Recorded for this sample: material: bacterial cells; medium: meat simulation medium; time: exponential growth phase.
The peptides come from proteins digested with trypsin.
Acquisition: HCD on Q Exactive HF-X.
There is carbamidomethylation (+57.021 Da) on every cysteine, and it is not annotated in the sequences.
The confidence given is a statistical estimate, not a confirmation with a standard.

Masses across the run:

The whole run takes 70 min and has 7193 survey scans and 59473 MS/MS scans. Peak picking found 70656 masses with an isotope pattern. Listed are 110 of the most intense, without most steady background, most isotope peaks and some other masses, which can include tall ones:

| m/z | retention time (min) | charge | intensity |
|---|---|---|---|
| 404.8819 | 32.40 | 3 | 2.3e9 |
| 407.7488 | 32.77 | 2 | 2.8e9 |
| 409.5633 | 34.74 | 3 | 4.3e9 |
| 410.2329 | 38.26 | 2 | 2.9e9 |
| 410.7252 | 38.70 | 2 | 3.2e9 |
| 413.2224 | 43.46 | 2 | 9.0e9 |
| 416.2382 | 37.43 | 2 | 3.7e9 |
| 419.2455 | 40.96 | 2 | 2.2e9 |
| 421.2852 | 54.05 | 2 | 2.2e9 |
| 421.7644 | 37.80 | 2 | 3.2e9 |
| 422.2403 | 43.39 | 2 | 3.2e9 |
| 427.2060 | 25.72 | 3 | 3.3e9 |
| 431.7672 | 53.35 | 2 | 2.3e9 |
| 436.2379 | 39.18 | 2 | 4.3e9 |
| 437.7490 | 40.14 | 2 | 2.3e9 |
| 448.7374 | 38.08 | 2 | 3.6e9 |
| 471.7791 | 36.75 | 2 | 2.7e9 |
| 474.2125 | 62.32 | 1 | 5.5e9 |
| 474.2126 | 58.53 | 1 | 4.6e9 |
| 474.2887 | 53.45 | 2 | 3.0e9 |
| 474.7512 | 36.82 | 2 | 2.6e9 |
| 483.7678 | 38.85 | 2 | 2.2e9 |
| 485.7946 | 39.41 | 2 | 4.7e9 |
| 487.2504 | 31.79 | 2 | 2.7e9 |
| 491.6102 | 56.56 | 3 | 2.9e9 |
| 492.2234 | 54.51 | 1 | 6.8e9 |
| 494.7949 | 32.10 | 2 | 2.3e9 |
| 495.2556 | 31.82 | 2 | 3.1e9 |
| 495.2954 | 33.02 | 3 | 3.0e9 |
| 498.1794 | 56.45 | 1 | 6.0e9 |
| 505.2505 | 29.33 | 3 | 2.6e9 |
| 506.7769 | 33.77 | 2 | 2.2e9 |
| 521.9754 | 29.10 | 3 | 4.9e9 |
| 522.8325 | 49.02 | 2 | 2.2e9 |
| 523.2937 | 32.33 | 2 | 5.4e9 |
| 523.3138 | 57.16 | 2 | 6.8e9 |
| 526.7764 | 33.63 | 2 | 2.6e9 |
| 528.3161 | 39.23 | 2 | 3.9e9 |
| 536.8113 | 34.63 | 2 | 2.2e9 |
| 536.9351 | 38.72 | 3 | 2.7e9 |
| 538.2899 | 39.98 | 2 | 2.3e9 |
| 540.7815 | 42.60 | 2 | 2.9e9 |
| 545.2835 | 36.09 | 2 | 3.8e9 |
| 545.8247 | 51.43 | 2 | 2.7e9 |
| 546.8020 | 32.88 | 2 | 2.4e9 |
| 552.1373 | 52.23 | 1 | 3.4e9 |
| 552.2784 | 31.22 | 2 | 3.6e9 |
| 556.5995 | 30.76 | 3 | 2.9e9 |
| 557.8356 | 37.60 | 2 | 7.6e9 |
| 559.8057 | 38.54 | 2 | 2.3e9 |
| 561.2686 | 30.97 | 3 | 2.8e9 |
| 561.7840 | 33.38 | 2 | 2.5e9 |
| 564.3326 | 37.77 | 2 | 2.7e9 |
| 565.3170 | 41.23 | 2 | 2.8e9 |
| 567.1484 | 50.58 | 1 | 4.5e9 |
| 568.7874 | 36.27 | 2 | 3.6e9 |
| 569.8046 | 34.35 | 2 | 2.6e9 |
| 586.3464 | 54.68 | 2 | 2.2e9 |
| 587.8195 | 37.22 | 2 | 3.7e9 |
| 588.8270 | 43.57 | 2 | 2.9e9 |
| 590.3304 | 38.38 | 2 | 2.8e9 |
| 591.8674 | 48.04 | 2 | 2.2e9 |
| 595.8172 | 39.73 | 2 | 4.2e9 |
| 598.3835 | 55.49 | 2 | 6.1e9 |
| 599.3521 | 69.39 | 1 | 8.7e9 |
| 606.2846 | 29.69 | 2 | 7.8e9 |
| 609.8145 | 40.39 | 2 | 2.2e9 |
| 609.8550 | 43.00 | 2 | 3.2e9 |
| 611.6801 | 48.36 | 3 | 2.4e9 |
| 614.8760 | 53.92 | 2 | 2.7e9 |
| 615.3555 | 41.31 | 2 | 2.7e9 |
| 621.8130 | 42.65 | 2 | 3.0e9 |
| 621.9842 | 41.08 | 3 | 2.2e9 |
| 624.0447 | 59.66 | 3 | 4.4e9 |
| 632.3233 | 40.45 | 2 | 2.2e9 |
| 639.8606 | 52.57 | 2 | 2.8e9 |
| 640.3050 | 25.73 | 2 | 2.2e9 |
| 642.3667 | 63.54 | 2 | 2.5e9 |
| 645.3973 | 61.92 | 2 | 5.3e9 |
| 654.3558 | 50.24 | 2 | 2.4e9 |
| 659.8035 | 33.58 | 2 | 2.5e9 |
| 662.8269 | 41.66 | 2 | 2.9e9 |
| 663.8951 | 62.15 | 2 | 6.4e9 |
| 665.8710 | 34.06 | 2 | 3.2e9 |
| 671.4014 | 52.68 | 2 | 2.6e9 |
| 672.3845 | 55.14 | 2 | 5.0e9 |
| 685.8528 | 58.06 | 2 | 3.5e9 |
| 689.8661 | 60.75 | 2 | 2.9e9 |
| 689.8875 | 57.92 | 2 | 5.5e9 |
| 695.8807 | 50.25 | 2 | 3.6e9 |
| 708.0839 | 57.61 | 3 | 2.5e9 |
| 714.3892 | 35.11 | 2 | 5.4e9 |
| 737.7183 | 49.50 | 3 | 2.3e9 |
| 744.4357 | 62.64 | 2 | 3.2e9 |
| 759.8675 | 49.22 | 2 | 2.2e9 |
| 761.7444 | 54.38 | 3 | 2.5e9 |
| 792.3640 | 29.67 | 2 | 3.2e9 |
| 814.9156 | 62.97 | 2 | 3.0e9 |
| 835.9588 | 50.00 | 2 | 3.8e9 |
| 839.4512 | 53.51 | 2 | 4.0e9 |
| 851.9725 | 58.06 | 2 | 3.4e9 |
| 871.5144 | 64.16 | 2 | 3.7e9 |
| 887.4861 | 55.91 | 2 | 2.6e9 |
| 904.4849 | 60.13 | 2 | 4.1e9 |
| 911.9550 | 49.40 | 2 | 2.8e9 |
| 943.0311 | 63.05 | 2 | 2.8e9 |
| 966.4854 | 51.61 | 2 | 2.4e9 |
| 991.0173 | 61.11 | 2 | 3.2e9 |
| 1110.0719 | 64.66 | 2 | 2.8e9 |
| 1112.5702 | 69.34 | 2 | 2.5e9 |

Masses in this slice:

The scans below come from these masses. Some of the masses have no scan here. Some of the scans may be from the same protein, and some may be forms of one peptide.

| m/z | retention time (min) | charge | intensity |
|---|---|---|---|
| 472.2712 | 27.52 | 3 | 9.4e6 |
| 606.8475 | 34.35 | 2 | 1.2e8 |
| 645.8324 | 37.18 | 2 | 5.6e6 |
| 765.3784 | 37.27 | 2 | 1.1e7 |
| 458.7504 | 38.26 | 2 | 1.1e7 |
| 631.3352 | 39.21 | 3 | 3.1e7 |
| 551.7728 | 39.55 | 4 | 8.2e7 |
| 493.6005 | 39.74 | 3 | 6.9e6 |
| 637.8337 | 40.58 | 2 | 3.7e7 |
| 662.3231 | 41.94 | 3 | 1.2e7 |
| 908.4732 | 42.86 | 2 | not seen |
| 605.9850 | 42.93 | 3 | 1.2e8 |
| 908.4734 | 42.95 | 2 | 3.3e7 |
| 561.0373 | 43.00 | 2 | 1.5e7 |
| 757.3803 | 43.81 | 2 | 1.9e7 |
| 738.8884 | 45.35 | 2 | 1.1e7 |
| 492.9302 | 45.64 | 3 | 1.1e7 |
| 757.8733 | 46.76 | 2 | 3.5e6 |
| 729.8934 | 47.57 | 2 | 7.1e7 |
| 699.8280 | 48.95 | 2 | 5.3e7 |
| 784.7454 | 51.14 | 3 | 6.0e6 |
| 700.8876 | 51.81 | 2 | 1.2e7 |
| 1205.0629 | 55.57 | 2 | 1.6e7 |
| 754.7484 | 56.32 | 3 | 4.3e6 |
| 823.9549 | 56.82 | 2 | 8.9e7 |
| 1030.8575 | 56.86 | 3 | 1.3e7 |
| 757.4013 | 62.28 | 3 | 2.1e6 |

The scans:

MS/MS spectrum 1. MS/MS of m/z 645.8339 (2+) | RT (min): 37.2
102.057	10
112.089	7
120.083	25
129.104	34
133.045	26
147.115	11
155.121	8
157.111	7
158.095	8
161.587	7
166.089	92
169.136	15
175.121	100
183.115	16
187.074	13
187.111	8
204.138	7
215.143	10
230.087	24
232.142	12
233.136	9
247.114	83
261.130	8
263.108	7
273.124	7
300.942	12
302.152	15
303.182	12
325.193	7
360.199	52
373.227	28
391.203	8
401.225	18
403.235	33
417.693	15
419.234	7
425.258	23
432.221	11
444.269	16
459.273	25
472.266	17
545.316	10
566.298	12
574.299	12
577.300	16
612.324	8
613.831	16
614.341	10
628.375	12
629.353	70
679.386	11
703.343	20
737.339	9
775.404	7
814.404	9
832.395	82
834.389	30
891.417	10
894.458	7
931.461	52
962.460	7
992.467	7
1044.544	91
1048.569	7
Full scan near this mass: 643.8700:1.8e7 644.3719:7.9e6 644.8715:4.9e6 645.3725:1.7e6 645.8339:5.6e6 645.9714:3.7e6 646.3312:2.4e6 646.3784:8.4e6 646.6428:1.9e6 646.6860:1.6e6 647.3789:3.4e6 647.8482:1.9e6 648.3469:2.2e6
Candidates, best first:
1. VM[Oxidation]LVEEDQVGR, near certain, 99%
Marked peaks: 175.121: y1 | 1044.544: y9 | 247.114: b2 | 832.395: y7 | 931.461: y8 | 360.199: b3 | 459.273: y4 | 703.343: y6 | 613.831: p-64^2+ | 183.115: b2-64 | 574.299: y5 | 232.142: y2 | 102.057: imm E | 158.095: y1-17 | 112.089: imm R-17 | 157.111: y1-18

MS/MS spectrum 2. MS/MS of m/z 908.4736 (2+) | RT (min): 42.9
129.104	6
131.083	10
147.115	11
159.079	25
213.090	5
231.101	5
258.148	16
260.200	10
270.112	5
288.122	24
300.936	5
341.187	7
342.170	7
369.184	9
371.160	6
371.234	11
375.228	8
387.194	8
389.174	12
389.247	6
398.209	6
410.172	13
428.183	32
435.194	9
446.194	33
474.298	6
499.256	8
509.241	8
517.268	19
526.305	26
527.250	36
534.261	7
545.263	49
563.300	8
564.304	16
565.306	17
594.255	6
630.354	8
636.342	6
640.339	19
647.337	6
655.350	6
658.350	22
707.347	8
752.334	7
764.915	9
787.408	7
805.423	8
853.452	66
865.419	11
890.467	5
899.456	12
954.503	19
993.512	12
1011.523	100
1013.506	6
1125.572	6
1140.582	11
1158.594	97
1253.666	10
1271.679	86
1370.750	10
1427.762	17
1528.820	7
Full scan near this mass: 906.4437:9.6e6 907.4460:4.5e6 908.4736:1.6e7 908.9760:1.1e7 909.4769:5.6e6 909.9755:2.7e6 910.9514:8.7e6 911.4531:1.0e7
Candidates, best first:
1. SAETGVLFGTPTEHEIK, near certain, 99%
Marked peaks: 1011.523: y9 | 1158.594: y10 | 1271.679: y11 | 853.452: y7 | 545.263: b6 | 527.250: b6-18 | 446.194: b5 | 428.183: b5-18 | 526.305: y4 | 159.079: b2 | 288.122: b3 | 658.350: b7 | 640.339: b7-18 | 517.268: a6 | 954.503: y8 | 1427.762: y13 | 258.148: int(TGV) | 993.512: y9-18 | 389.174: b4 | 1140.582: y10-18 | 371.234: y3-18 | 147.115: y1 | 131.083: a2 | 260.200: y2 | 1370.750: y12 | 1253.666: y11-18 | 764.915: y14^2+ | 509.241: int(EHEI) | 387.194: int(ETGV) | 805.423: b8 | 707.347: int(PTEHEI) | 630.354: a7 | 1528.820: y14 | 787.408: b8-18 | 389.247: y3 | 655.350: y5 | 636.342: y11^2+ | 129.104: y1-18 | 371.160: b4-18 | 231.101: int(ET) | 270.112: b3-18 | 213.090: int(ET-18)

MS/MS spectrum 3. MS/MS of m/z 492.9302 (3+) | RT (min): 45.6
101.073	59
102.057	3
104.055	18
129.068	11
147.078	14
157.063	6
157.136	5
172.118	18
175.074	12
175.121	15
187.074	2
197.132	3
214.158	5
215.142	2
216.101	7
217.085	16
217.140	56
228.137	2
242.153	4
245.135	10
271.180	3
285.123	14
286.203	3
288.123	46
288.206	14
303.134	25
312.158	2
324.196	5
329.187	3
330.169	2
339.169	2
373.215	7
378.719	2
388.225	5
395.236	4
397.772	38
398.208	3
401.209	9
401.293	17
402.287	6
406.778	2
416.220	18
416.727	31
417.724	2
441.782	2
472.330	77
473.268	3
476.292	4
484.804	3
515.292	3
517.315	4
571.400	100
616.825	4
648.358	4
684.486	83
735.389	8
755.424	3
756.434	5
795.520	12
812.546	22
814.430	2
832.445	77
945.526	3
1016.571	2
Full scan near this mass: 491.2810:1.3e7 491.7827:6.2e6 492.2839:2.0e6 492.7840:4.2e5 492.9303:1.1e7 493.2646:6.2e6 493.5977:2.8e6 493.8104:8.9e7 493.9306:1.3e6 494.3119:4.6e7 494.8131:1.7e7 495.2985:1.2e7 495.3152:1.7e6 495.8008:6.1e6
Candidates, best first:
1. MLTDAIPSMDKVR, near certain, 99%
Marked peaks: 832.445: y7 | 217.140: a2 | 288.123: int(TDA) | 416.727: y7^2+ | 104.055: imm M | 175.121: y1 | 245.135: b2 | 401.209: int(LTDA) | 735.389: y6 | 402.287: y3 | 648.358: y5 | 517.315: y4 | 616.825: y11^2+ | 473.268: y8^2+ | 945.526: y8 | 814.430: y7-18 | 312.158: int(LTD-18) | 330.169: int(LTD) | 1016.571: y9
Probable co-eluting peptide: SSQLVAIIR [z=2] - 175.074: b2 | 288.206: y2 | 303.134: b3 | 401.293: y3 | 416.220: b4 | 472.330: y4 | 515.292: b5 | 571.400: y5 | 684.486: y6 | 812.546: y7

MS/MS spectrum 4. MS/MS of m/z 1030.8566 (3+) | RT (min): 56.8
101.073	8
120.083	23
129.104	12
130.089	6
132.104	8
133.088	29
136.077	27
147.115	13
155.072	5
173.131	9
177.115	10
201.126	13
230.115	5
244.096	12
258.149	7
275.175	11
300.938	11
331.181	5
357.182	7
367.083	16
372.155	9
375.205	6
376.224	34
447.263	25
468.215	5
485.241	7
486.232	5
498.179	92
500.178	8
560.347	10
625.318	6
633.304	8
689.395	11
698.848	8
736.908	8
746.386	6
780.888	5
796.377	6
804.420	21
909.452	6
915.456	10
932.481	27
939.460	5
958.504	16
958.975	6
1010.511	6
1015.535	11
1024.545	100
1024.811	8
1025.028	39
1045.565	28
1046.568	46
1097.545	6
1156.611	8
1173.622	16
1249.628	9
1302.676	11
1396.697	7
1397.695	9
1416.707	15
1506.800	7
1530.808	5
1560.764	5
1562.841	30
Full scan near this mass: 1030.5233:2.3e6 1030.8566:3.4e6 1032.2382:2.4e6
Candidates, best first: unidentified

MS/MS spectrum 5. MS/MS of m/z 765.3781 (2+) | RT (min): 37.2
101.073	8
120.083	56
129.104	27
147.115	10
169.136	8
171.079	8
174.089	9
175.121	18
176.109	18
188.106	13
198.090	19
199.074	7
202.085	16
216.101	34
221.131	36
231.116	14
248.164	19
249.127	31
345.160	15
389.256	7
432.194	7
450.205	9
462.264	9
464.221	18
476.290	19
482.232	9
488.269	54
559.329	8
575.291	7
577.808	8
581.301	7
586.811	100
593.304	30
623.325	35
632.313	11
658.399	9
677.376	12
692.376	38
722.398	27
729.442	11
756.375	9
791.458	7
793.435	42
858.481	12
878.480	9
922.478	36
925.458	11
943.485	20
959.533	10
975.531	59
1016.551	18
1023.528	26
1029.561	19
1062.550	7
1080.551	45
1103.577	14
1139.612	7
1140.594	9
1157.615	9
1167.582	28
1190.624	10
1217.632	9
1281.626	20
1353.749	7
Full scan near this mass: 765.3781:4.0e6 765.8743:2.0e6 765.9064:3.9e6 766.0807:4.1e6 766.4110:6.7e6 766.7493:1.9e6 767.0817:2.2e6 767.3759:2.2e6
Candidates, best first:
1. FTNSGTEAVM[Oxidation]STIR, near certain, 99%
Marked peaks: 120.083: imm F | 1080.551: y10 | 793.435: y7 | 221.131: a2 | 922.478: y8 | 623.325: y5 | 216.101: int(TN) | 249.127: b2 | 1167.582: y11 | 722.398: y6 | 1023.528: y9 | 1281.626: y12 | 476.290: y4 | 198.090: int(TN-18) | 175.121: y1 | 1016.551: y10-64 | 202.085: int(NS) | 345.160: b3-18 | 231.116: b2-18 | 188.106: int(TN-28) | 858.481: y8-64 | 632.313: y12-18^2+ | 959.533: y9-64 | 756.375: p-18^2+ | 450.205: b4 | 174.089: int(NS-28) | 1217.632: y12-64 | 658.399: y6-64 | 559.329: y5-64 | 432.194: b4-18 | 575.291: y11-18^2+ | 389.256: y3
Probable co-eluting peptide: LKDGEVTAEPVQGQNGYHIIK [z=3] - 147.115: y1 | 943.485: b9 | 1029.561: y9 | 1139.612: b11 | 1157.615: y10 | 1353.749: y12

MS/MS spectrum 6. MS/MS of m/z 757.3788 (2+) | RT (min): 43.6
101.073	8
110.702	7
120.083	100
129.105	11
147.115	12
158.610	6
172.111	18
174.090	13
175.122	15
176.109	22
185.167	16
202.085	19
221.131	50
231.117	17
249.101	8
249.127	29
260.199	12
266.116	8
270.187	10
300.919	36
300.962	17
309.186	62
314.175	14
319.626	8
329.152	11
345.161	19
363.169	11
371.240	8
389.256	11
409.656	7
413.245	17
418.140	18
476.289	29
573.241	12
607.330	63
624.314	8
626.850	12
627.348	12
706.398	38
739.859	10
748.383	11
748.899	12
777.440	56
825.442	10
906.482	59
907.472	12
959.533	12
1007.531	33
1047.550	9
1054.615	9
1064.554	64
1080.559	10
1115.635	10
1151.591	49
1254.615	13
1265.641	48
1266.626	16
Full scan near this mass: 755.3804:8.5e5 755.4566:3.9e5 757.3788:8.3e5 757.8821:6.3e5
Compared with scan 5, this peptide measures about 16.00 Da lighter. Recurring here: scan 5's b2, y1, y3 and y4. Moved by the same mass: scan 5's y5 to 607.330, y6 to 706.398, y7 to 777.440, y8 to 906.482, y9 to 1007.531.
Candidates, best first:
1. FTNSGTEAVMSTIR, near certain, 99%
Marked peaks: 120.083: imm F | 1064.554: y10 | 607.330: y5 | 906.482: y8 | 777.440: y7 | 221.131: a2 | 1151.591: y11 | 1265.641: y12 | 706.398: y6 | 1007.531: y9 | 476.289: y4 | 249.127: b2 | 345.161: b3-18 | 202.085: int(NS) | 231.117: b2-18 | 175.122: y1 | 174.090: int(NS-28) | 363.169: b3 | 389.256: y3 | 624.314: y12-18^2+

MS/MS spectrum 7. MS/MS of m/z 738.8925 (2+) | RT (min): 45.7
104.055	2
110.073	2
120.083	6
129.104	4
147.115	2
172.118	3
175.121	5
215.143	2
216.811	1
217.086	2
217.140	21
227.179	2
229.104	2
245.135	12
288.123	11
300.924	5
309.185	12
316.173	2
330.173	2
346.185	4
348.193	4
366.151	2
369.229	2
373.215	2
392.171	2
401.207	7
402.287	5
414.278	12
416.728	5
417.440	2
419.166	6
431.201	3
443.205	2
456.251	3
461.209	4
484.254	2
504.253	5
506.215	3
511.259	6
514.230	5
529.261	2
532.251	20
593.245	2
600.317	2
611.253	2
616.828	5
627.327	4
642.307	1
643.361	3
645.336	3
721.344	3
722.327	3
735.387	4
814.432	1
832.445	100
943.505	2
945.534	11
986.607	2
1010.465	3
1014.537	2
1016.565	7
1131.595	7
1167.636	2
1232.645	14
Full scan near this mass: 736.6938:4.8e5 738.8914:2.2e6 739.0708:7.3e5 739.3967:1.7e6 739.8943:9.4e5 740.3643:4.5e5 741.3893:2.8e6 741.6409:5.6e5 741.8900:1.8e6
The same neutral mass as scan 3, at another charge and at about the same time. The peaks in common include scan 3's y1, y3, y6, y7, y7^2+, y8, y9 and y11^2+.
Candidates, best first:
1. MLTDAIPSMDKVR, near certain, 99%
Marked peaks: 832.445: y7 | 217.140: a2 | 532.251: b5 | 1232.645: y11 | 245.135: b2 | 945.534: y8 | 288.123: int(TDA) | 401.207: int(LTDA) | 1016.565: y9 | 1131.595: y10 | 175.121: y1 | 416.728: y7^2+ | 504.253: a5 | 402.287: y3 | 616.828: y11^2+ | 461.209: b4 | 346.185: b3 | 735.387: y6 | 627.327: b6-18 | 645.336: b6 | 330.173: int(LTD) | 443.205: b4-18 | 104.055: imm M | 217.086: int(TD) | 215.143: int(LT) | 814.432: y7-18

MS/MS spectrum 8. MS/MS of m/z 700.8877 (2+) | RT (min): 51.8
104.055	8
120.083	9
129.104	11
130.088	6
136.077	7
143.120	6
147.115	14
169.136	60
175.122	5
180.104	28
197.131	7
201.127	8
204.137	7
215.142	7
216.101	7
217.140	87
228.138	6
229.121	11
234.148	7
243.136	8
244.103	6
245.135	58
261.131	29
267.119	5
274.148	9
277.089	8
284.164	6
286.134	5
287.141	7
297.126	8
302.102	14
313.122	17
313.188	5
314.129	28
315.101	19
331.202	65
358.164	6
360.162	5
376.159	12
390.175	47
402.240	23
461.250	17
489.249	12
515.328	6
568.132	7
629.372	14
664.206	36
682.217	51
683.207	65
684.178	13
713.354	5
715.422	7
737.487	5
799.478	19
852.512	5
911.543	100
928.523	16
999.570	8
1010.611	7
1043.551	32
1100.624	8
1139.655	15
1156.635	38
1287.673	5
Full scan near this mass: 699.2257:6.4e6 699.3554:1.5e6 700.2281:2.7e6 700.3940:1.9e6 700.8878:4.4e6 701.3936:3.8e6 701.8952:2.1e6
Candidates, best first:
1. LMLDEGINLAPSK, near certain, 99%
Marked peaks: 217.140: a2 | 331.202: y3 | 245.135: b2 | 1156.635: y11 | 1043.551: y10 | 402.240: y4 | 799.478: y8 | 928.523: y9 | 302.102: int(DEG) | 629.372: y6 | 147.115: y1 | 129.104: y1-18 | 104.055: imm M | 234.148: y2 | 515.328: y5 | 358.164: int(LDE) | 130.088: y1-17 | 360.162: int(MLD) | 1287.673: y12 | 313.188: y3-18
Probable co-eluting peptide: IM[Oxidation]EVPVGEALIGR [z=2] - 175.122: y1 | 261.131: b2 | 390.175: b3 | 715.422: y7 | 911.543: y9 | 1010.611: y10 | 1139.655: y11

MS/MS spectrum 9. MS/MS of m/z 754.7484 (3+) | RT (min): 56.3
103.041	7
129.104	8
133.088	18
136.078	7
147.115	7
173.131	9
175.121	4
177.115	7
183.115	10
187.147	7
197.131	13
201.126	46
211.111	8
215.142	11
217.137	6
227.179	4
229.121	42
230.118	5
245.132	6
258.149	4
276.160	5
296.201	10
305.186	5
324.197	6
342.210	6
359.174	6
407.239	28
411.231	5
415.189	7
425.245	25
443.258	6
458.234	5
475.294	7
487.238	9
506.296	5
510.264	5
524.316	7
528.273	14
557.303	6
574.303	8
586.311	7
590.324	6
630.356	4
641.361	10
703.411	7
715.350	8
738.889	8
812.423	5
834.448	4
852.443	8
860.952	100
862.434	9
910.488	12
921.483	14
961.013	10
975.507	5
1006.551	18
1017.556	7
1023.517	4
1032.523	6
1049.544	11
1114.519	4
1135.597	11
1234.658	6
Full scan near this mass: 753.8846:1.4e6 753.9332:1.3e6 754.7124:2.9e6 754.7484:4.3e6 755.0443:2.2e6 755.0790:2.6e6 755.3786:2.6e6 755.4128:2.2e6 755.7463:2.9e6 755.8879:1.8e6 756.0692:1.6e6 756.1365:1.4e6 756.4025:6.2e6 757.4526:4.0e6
Candidates, best first:
1. EVITVPFNQVEPFKQVMEK, very likely, 90%
Marked peaks: 860.952: y14^2+ | 201.126: a2 | 229.121: b2 | 425.245: b4-18 | 1006.551: y8 | 197.131: int(VP) | 910.488: y15^2+ | 1049.544: b18-18^2+ | 215.142: int(IT) | 1135.597: y9 | 961.013: y16^2+ | 487.238: int(PFNQ) | 738.889: y12^2+ | 715.350: int(PFNQVE) | 852.443: y14-17^2+ | 129.104: y1-18 | 211.111: b2-18 | 147.115: y1 | 586.311: int(PFNQV) | 524.316: b5-18 | 1017.556: y17^2+ | 187.147: int(IT-28) | 342.210: b3 | 1234.658: y10 | 443.258: b4 | 359.174: int(PFN) | 217.137: int(PF-28) | 245.132: int(PF) | 324.197: b3-18 | 276.160: y2 | 812.423: y13^2+ | 258.149: y2-18

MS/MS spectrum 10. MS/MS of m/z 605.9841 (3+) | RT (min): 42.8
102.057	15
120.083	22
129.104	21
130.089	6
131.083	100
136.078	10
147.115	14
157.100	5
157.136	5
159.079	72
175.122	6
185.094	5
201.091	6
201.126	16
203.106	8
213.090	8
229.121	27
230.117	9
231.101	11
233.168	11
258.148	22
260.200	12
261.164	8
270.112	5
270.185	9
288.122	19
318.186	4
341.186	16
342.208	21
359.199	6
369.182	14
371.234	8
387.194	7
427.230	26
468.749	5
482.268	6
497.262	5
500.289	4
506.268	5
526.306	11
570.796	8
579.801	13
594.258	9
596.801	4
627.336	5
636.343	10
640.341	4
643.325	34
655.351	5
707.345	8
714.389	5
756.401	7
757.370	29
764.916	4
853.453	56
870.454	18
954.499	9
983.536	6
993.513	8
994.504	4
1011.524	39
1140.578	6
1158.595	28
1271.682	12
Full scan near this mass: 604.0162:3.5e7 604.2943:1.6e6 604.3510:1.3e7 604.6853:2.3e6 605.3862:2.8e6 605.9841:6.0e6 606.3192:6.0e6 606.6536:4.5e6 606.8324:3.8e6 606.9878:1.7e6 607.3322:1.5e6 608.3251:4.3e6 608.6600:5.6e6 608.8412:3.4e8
The same neutral mass as scan 2, in a different charge state and at about the same time. The peaks in common include that scan's y5, y7, y8, y9, y10, y11, y11^2+ and y14^2+.
Candidates, best first:
1. SAETGVLFGTPTEHEIK, near certain, 99%
Marked peaks: 131.083: a2 | 159.079: b2 | 853.453: y7 | 1011.524: y9 | 1158.595: y10 | 427.230: y7^2+ | 120.083: imm F | 258.148: int(TGV) | 129.104: y1-18 | 288.122: b3 | 102.057: imm E | 147.115: y1 | 579.801: y10^2+ | 1271.682: y11 | 260.200: y2 | 231.101: int(ET) | 233.168: int(LF-28) | 526.306: y4 | 636.343: y11^2+ | 270.185: int(GVL) | 594.258: int(PTEHE) | 954.499: y8 | 993.513: y9-18 | 371.234: y3-18 | 570.796: y10-18^2+ | 203.106: int(ET-28) | 213.090: int(ET-18) | 707.345: int(PTEHEI) | 261.164: int(LF) | 756.401: y6 | 387.194: int(ETGV) | 130.089: y1-17 | 1140.578: y10-18 | 201.091: int(AE) | 627.336: y11-18^2+ | 270.112: b3-18 | 468.749: y8-18^2+ | 497.262: y9-18^2+ | 714.389: y13^2+ | 506.268: y9^2+ | 157.100: int(GV) | 655.351: y5 | 318.186: int(LFG) | 764.916: y14^2+ | 640.341: b7-18 | 994.504: y9-17
Probable co-eluting peptide: DLLLNPQENR [z=2] - 175.122: y1 | 229.121: b2 | 342.208: b3 | 643.325: y5 | 757.370: y6 | 870.454: y7 | 983.536: y8

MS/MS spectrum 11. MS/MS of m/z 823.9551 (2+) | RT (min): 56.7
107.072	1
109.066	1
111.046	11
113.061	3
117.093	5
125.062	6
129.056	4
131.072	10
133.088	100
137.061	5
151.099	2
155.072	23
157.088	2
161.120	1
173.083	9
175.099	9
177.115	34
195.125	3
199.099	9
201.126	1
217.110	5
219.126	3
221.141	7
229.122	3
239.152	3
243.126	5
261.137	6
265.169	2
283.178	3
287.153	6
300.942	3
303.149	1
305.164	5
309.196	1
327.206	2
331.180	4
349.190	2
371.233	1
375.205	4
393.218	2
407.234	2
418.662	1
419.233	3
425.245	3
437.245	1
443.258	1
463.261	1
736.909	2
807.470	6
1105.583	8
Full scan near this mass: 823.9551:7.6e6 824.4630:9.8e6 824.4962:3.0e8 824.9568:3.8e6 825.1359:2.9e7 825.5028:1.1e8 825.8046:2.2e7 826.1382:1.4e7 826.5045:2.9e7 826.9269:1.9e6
Candidates, best first:
1. EVITVPFNQVEPFK, toss-up, 60%
Marked peaks: 1105.583: y9 | 425.245: b4-18 | 229.122: b2 | 443.258: b4 | 201.126: a2

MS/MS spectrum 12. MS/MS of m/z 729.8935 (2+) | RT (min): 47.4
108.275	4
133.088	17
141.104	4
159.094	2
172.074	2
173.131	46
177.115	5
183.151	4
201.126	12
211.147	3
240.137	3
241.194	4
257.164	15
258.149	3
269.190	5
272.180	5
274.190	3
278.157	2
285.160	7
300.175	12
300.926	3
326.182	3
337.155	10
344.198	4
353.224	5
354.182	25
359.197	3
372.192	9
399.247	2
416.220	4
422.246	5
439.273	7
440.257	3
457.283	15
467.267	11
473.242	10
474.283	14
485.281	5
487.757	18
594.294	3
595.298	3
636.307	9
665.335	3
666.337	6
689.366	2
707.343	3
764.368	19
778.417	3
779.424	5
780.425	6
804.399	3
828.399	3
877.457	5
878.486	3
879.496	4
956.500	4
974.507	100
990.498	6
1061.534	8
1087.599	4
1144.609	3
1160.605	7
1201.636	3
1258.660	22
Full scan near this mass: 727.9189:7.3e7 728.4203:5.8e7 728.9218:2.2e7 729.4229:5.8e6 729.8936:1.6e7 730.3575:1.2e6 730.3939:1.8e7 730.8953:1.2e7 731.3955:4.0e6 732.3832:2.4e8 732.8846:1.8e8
Candidates, best first:
1. SIGGGLPIGAYGGPDK, near certain, 99%
Marked peaks: 974.507: y10 | 173.131: a2 | 354.182: b5-18 | 1258.660: y14 | 764.368: y8 | 487.757: y10^2+ | 457.283: a6 | 201.126: b2 | 467.267: b6-18 | 473.242: y5 | 372.192: b5 | 636.307: y6 | 285.160: int(IGGG) | 877.457: y9 | 485.281: b6 | 344.198: a5 | 183.151: int(LP-28) | 416.220: y4 | 956.500: y10-18 | 1087.599: y11 | 1201.636: y13 | 1144.609: y12 | 211.147: int(LP) | 707.343: y7 | 258.149: b3 | 240.137: b3-18 | 359.197: y3 | 172.074: int(GGG)
Probable co-eluting peptide: LWVASVDTQADVR [z=2] - 274.190: y2 | 300.175: b2 | 399.247: b3 | 689.366: y6 | 804.399: y7 | 990.498: y9 | 1061.534: y10 | 1160.605: y11

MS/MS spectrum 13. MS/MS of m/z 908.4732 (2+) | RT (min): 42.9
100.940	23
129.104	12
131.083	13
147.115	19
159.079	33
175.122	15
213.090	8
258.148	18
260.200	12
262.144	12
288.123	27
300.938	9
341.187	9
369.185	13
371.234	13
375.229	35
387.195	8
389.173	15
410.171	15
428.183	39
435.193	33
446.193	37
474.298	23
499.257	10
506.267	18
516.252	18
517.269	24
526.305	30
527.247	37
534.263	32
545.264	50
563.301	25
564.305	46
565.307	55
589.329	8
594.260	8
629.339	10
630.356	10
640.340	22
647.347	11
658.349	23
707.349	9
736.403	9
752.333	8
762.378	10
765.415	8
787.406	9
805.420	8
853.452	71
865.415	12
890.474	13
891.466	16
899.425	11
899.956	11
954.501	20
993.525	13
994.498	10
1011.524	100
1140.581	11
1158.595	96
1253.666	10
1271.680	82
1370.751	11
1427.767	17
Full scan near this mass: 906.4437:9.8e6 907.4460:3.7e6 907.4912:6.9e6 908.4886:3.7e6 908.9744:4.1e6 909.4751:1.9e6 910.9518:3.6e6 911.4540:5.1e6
Same precursor as scan 2 and at about the same time. Shared peaks include scan 2's y4, y7, y8, y9, y10, y11, y12 and y13.
Candidates, best first:
1. SAETGVLFGTPTEHEIK, near certain, 99%
Marked peaks: 1011.524: y9 | 1158.595: y10 | 1271.680: y11 | 853.452: y7 | 545.264: b6 | 428.183: b5-18 | 446.193: b5 | 159.079: b2 | 526.305: y4 | 288.123: b3 | 517.269: a6 | 658.349: b7 | 640.340: b7-18 | 954.501: y8 | 147.115: y1 | 506.267: y9^2+ | 258.148: int(TGV) | 1427.767: y13 | 389.173: b4 | 131.083: a2 | 371.234: y3-18 | 129.104: y1-18 | 260.200: y2 | 1140.581: y10-18 | 899.956: p-17^2+ | 1370.751: y12 | 1253.666: y11-18 | 630.356: a7 | 994.498: y9-17 | 787.406: b8-18 | 707.349: int(PTEHEI) | 594.260: int(PTEHE) | 387.195: int(ETGV) | 805.420: b8

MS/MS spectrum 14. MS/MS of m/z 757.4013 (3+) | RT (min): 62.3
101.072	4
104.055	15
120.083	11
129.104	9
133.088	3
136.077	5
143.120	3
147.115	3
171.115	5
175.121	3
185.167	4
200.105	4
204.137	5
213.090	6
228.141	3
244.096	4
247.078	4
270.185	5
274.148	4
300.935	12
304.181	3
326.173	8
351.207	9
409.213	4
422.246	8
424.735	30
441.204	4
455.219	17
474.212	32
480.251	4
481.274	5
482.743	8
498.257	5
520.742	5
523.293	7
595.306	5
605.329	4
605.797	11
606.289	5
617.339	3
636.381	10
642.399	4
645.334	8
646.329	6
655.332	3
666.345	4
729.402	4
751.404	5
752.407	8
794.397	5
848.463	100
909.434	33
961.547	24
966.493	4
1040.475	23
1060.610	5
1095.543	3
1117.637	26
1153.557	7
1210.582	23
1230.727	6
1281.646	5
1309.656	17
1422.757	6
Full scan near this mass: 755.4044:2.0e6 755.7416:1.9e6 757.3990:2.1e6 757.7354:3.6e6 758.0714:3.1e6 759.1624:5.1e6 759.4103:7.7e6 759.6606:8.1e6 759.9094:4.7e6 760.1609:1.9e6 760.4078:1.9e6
Candidates, best first:
1. FRYGAAQDMLGVIPDLTAFGK, near certain, 99%
Marked peaks: 848.463: y8 | 909.434: b8 | 424.735: y8^2+ | 1117.637: y11 | 961.547: y9 | 1040.475: b9 | 1210.582: b11 | 455.219: b8^2+ | 1309.656: b12 | 104.055: imm M | 605.797: b11^2+ | 120.083: imm F | 636.381: y6 | 351.207: y3 | 129.104: y1-18 | 422.246: y4 | 645.334: int(PDLTAF) | 326.173: int(IPD) | 523.293: y5 | 1153.557: b10 | 1230.727: y12 | 646.329: b12-18^2+ | 213.090: int(PD) | 520.742: b9^2+ | 1060.610: y10 | 751.404: y7 | 204.137: y2 | 270.185: int(LGV) | 171.115: int(LG) | 136.077: imm Y | 794.397: b7 | 595.306: b5 | 481.274: y9^2+ | 666.345: b6 | 244.096: int(QD) | 247.078: int(DM) | 101.072: imm Q | 200.105: int(AQ) | 147.115: y1 | 655.332: b12^2+ | 304.181: b2 | 143.120: int(LG-28)

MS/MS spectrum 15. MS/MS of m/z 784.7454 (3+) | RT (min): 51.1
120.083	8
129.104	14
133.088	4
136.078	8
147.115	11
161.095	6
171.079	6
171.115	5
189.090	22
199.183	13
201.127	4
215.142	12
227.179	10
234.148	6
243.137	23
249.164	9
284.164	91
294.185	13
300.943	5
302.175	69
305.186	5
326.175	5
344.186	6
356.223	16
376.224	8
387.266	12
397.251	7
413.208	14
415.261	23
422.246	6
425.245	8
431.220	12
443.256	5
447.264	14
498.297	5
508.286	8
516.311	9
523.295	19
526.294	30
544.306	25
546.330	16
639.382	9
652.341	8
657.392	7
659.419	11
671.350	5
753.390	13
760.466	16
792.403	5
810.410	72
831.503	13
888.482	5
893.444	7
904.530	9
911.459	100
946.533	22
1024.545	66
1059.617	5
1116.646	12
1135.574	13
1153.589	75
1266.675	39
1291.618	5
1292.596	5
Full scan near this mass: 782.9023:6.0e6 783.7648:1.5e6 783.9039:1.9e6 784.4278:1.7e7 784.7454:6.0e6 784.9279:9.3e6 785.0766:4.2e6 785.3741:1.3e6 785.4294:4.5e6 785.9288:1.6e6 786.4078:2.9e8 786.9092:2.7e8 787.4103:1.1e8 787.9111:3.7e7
Candidates, best first: no confident match

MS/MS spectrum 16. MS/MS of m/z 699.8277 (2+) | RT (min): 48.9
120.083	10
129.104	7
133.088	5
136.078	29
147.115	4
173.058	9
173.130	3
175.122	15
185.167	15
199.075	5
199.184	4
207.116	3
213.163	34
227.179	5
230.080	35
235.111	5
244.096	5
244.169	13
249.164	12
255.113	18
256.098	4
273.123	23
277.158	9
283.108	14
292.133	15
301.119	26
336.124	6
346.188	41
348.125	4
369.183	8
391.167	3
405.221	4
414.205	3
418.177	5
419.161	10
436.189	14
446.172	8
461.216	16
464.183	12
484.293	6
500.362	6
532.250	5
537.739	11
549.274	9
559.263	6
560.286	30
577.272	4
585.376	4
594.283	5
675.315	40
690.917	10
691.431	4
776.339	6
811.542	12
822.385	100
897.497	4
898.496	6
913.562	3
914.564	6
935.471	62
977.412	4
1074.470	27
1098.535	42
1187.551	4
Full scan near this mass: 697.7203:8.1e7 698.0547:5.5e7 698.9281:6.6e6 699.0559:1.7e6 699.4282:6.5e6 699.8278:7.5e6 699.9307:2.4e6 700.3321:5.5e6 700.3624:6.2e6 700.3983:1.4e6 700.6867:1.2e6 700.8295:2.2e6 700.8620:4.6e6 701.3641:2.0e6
Candidates, best first:
1. GDGAYLFDVDGNR, near certain, 99%
Marked peaks: 822.385: y7 | 935.471: y8 | 1098.535: y9 | 346.188: y3 | 675.315: y6 | 230.080: b3 | 560.286: y5 | 136.078: imm Y | 301.119: b4 | 273.123: a4 | 461.216: y4 | 292.133: int(GAY) | 175.122: y1 | 283.108: b4-18 | 436.189: a5 | 464.183: b5 | 249.164: int(YL-28) | 120.083: imm F | 173.058: b2 | 549.274: a6 | 277.158: int(YL) | 446.172: b5-18 | 559.263: b6-18 | 244.096: int(DGA) | 235.111: int(AY) | 405.221: int(GAYL) | 577.272: b6 | 207.116: int(AY-28)

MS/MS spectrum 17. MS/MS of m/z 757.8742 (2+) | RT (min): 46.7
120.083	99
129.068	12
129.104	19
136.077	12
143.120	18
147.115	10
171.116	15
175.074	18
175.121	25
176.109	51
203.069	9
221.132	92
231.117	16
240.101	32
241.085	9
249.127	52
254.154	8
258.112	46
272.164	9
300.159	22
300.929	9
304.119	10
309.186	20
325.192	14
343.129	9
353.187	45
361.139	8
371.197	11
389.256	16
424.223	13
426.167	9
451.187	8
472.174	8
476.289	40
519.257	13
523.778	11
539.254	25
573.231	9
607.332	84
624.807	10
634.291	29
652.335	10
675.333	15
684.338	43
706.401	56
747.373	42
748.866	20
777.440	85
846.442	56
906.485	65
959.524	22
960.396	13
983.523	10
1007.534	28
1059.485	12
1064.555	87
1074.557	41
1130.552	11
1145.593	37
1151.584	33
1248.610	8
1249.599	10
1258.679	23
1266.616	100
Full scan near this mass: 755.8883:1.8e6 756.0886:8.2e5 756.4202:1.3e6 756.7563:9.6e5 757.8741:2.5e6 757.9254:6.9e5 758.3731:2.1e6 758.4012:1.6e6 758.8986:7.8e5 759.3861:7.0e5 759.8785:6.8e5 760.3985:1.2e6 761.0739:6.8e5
Compared with scan 6, the neutral mass is about 0.99 Da heavier. Shared peaks include scan 6's y4, y5, y6, y7, y8, y9, y10 and y11. Moved by the same mass: scan 6's y12 to 1266.616.
Candidates, best first:
1. FTN[Deamidated]SGTEAVMSTIR, near certain, 99%
Marked peaks: 1266.616: y12 | 120.083: imm F | 221.132: a2 | 1064.555: y10 | 777.440: y7 | 607.332: y5 | 906.485: y8 | 706.401: y6 | 249.127: b2 | 684.338: y13^2+ | 476.289: y4 | 1151.584: y11 | 1007.534: y9 | 175.121: y1 | 300.159: int(EAV) | 748.866: p-18^2+ | 175.074: int(N[Deamidated]S-28) | 143.120: int(AV-28) | 231.117: b2-18 | 389.256: y3 | 171.116: int(AV) | 675.333: y13-18^2+ | 523.778: y10-18^2+ | 304.119: int(TN[Deamidated]S) | 1249.599: y12-17 | 624.807: y12-18^2+ | 203.069: int(N[Deamidated]S) | 1248.610: y12-18 | 451.187: b4 | 361.139: int(TN[Deamidated]SG)

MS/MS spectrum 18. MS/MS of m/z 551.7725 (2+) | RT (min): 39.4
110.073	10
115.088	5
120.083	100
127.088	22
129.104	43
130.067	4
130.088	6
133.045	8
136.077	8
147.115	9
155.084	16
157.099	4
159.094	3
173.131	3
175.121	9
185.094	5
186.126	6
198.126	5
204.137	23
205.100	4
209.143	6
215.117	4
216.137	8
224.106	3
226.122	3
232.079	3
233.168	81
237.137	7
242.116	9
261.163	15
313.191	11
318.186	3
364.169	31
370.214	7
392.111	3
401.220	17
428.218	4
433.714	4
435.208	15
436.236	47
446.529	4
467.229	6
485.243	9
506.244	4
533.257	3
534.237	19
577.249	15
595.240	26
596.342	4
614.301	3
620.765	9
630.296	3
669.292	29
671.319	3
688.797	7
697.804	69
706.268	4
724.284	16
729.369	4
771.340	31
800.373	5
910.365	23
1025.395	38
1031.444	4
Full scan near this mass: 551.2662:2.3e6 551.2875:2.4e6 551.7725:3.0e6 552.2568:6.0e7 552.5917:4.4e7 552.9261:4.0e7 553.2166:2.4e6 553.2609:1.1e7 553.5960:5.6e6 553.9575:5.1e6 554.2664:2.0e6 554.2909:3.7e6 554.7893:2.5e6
Candidates, best first: no peptide assigned

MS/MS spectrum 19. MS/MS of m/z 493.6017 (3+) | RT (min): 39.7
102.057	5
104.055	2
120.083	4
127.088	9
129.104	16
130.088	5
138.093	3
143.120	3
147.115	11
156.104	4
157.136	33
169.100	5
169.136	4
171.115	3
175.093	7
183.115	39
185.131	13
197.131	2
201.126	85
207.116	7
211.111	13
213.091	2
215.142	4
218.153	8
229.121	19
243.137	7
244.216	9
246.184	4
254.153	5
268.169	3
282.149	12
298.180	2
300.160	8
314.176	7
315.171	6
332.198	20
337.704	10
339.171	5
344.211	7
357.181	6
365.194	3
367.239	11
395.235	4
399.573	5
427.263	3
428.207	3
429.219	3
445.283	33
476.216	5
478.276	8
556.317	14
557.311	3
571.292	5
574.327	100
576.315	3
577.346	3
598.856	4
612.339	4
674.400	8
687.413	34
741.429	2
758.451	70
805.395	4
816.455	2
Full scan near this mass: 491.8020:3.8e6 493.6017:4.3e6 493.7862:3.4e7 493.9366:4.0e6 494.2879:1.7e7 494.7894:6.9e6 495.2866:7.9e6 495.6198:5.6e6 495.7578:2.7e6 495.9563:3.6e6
Candidates, best first:
1. SFKGVGGGDPVTMVK, very likely, 90%
Marked peaks: 129.104: y1-18 | 147.115: y1 | 337.704: y6^2+ | 674.400: y6 | 478.276: y4 | 207.116: a2 | 130.088: y1-17 | 246.184: y2 | 805.395: b9 | 120.083: imm F | 577.346: y5 | 104.055: imm M
Probable co-eluting peptide: EVAIELNAK [z=2] - 218.153: y2 | 229.121: b2 | 300.160: b3 | 332.198: y3 | 445.283: y4 | 574.327: y5 | 687.413: y6 | 758.451: y7

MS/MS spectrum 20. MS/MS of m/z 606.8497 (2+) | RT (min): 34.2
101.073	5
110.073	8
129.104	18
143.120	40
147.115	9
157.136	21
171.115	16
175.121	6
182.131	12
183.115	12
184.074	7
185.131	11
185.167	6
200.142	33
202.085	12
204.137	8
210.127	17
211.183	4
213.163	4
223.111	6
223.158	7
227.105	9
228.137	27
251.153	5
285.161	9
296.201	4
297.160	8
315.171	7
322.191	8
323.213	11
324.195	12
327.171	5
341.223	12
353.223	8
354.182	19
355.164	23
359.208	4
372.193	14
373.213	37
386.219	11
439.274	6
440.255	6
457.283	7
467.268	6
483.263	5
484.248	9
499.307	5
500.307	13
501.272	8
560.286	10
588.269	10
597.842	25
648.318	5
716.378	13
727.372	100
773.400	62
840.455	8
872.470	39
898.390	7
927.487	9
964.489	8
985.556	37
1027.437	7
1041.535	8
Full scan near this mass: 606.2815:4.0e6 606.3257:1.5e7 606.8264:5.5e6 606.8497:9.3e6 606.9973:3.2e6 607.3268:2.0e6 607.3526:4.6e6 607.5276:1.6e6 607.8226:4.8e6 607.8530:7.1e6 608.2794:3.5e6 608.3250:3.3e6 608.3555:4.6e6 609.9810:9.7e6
Candidates, best first:
1. QVIVGGVNSPSR, near certain, 99%
Marked peaks: 773.400: y8 | 872.470: y9 | 985.556: y10 | 200.142: a2 | 228.137: b2 | 597.842: p-18^2+ | 210.127: b2-18 | 716.378: y7 | 341.223: b3 | 324.195: b3-17 | 323.213: b3-18 | 560.286: y5 | 175.121: y1 | 101.073: a1 | 359.208: y3
Probable co-eluting peptide: GINSLPEQPEK [z=2] - 147.115: y1 | 171.115: b2 | 285.161: b3 | 372.193: b4 | 373.213: y3 | 501.272: y4 | 727.372: y6 | 840.455: y7 | 927.487: y8 | 1041.535: y9

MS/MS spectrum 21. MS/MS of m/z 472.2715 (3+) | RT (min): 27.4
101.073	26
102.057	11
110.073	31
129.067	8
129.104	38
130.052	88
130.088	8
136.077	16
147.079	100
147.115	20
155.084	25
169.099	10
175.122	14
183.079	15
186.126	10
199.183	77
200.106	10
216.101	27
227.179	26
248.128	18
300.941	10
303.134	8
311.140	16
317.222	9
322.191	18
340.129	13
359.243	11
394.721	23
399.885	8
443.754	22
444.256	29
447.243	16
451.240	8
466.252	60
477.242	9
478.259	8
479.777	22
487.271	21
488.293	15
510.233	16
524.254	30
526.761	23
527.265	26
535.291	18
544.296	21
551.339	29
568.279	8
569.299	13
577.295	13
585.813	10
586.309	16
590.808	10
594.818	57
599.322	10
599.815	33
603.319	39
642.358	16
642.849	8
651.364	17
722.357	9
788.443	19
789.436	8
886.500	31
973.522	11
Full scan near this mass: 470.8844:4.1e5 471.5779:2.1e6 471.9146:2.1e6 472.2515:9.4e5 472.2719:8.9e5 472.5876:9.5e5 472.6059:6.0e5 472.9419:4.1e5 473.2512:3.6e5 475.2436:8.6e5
Candidates, best first:
1. ILTNSPTHPHGIK, near certain, 99%
Marked peaks: 199.183: a2 | 594.818: y11^2+ | 129.104: y1-18 | 110.073: imm H | 886.500: y8 | 551.339: y5 | 227.179: b2 | 443.754: y8^2+ | 544.296: y10^2+ | 487.271: y9^2+ | 147.115: y1 | 535.291: y10-18^2+ | 651.364: y12^2+ | 586.309: y11-17^2+ | 642.358: y12-18^2+ | 569.299: b11-18^2+ | 585.813: y11-18^2+ | 317.222: y3 | 130.088: y1-17 | 303.134: int(TNS) | 642.849: y12-17^2+

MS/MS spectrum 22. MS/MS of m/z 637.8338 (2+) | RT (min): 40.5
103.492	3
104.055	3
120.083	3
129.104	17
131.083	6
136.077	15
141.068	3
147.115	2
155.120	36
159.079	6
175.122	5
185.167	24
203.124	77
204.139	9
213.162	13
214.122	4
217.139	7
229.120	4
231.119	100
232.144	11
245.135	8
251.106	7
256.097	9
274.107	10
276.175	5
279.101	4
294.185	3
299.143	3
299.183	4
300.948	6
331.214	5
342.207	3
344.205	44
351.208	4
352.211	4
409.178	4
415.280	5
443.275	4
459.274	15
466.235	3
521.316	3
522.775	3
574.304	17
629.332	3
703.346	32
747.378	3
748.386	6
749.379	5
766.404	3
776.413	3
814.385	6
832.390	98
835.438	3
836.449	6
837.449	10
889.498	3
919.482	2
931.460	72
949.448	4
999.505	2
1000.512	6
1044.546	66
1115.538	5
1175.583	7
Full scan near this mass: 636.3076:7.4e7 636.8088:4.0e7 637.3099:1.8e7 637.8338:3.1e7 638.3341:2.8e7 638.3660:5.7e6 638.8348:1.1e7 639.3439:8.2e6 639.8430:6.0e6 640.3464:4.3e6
Relative to scan 1, the neutral mass is about 16.00 Da lighter. Recurring here: scan 1's y1, y2, y4, y5, y6, y7, y8 and y9. Shifted by that mass: that scan's b2 to 231.119, b3 to 344.205.
Candidates, best first:
1. VMLVEEDQVGR, near certain, 99%
Marked peaks: 231.119: b2 | 832.390: y7 | 203.124: a2 | 931.460: y8 | 1044.546: y9 | 344.205: b3 | 703.346: y6 | 185.167: int(LV-28) | 574.304: y5 | 459.274: y4 | 213.162: int(LV) | 232.144: y2 | 245.135: int(ML) | 217.139: int(ML-28) | 1175.583: y10 | 814.385: y7-18 | 331.214: y3 | 415.280: a4 | 175.122: y1 | 229.120: int(VE) | 443.275: b4 | 466.235: y8^2+ | 522.775: y9^2+ | 104.055: imm M | 342.207: int(LVE)

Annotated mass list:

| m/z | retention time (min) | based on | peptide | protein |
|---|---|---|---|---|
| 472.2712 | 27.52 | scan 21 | ILTNSPTHPHGIK | YwbE family protein (A0A4R9CMN8) |
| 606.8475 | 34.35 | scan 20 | QVIVGGVNSPSR | hemL |
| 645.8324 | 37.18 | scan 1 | VM[Oxidation]LVEEDQVGR | YwbE family protein (A0A4R9CMN8) |
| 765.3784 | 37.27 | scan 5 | FTNSGTEAVM[Oxidation]STIR | hemL |
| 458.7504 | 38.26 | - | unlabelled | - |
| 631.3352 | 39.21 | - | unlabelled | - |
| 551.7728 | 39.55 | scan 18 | unlabelled | - |
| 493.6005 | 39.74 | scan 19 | SFKGVGGGDPVTMVK | hemL |
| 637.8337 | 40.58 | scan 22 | VMLVEEDQVGR | YwbE family protein (A0A4R9CMN8) |
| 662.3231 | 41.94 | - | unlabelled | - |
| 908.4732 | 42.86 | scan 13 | SAETGVLFGTPTEHEIK | hemL |
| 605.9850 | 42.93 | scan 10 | SAETGVLFGTPTEHEIK | hemL |
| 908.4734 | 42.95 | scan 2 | SAETGVLFGTPTEHEIK | hemL |
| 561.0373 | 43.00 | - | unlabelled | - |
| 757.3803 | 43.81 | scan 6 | FTNSGTEAVMSTIR | hemL |
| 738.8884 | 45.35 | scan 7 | MLTDAIPSMDKVR | hemL |
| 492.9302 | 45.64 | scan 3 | MLTDAIPSMDKVR | hemL |
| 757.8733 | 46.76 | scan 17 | FTN[Deamidated]SGTEAVMSTIR | hemL |
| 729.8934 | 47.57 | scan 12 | SIGGGLPIGAYGGPDK | hemL |
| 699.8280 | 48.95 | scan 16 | GDGAYLFDVDGNR | hemL |
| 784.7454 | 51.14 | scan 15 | unlabelled | - |
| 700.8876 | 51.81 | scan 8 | LMLDEGINLAPSK | hemL |
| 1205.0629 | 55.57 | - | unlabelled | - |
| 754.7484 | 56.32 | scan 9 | EVITVPFNQVEPFKQVMEK | hemL |
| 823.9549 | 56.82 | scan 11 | EVITVPFNQVEPFK (uncertain) | hemL, if the peptide is right |
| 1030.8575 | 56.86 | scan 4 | unlabelled | - |
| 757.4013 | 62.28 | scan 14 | FRYGAAQDMLGVIPDLTAFGK | hemL |

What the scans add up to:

- Scans 1, 21 and 22: 2 peptides of YwbE family protein (CKN69_01170, A0A4R9CMN8). These scans cover residues 36-59 of its 66 residues.
- Scans 2, 3, 5, 6, 7, 8, 9, 10, 12, 13, 14, 16, 17, 19 and 20: 10 peptides of Glutamate-1-semialdehyde 2,1-aminomutase (hemL, A0A7Z8G5I0). These scans cover residues 16-55, 82-98, 102-128, 179-197, 249-285 and 388-400 of its 430 residues. Scan 11 may belong here too.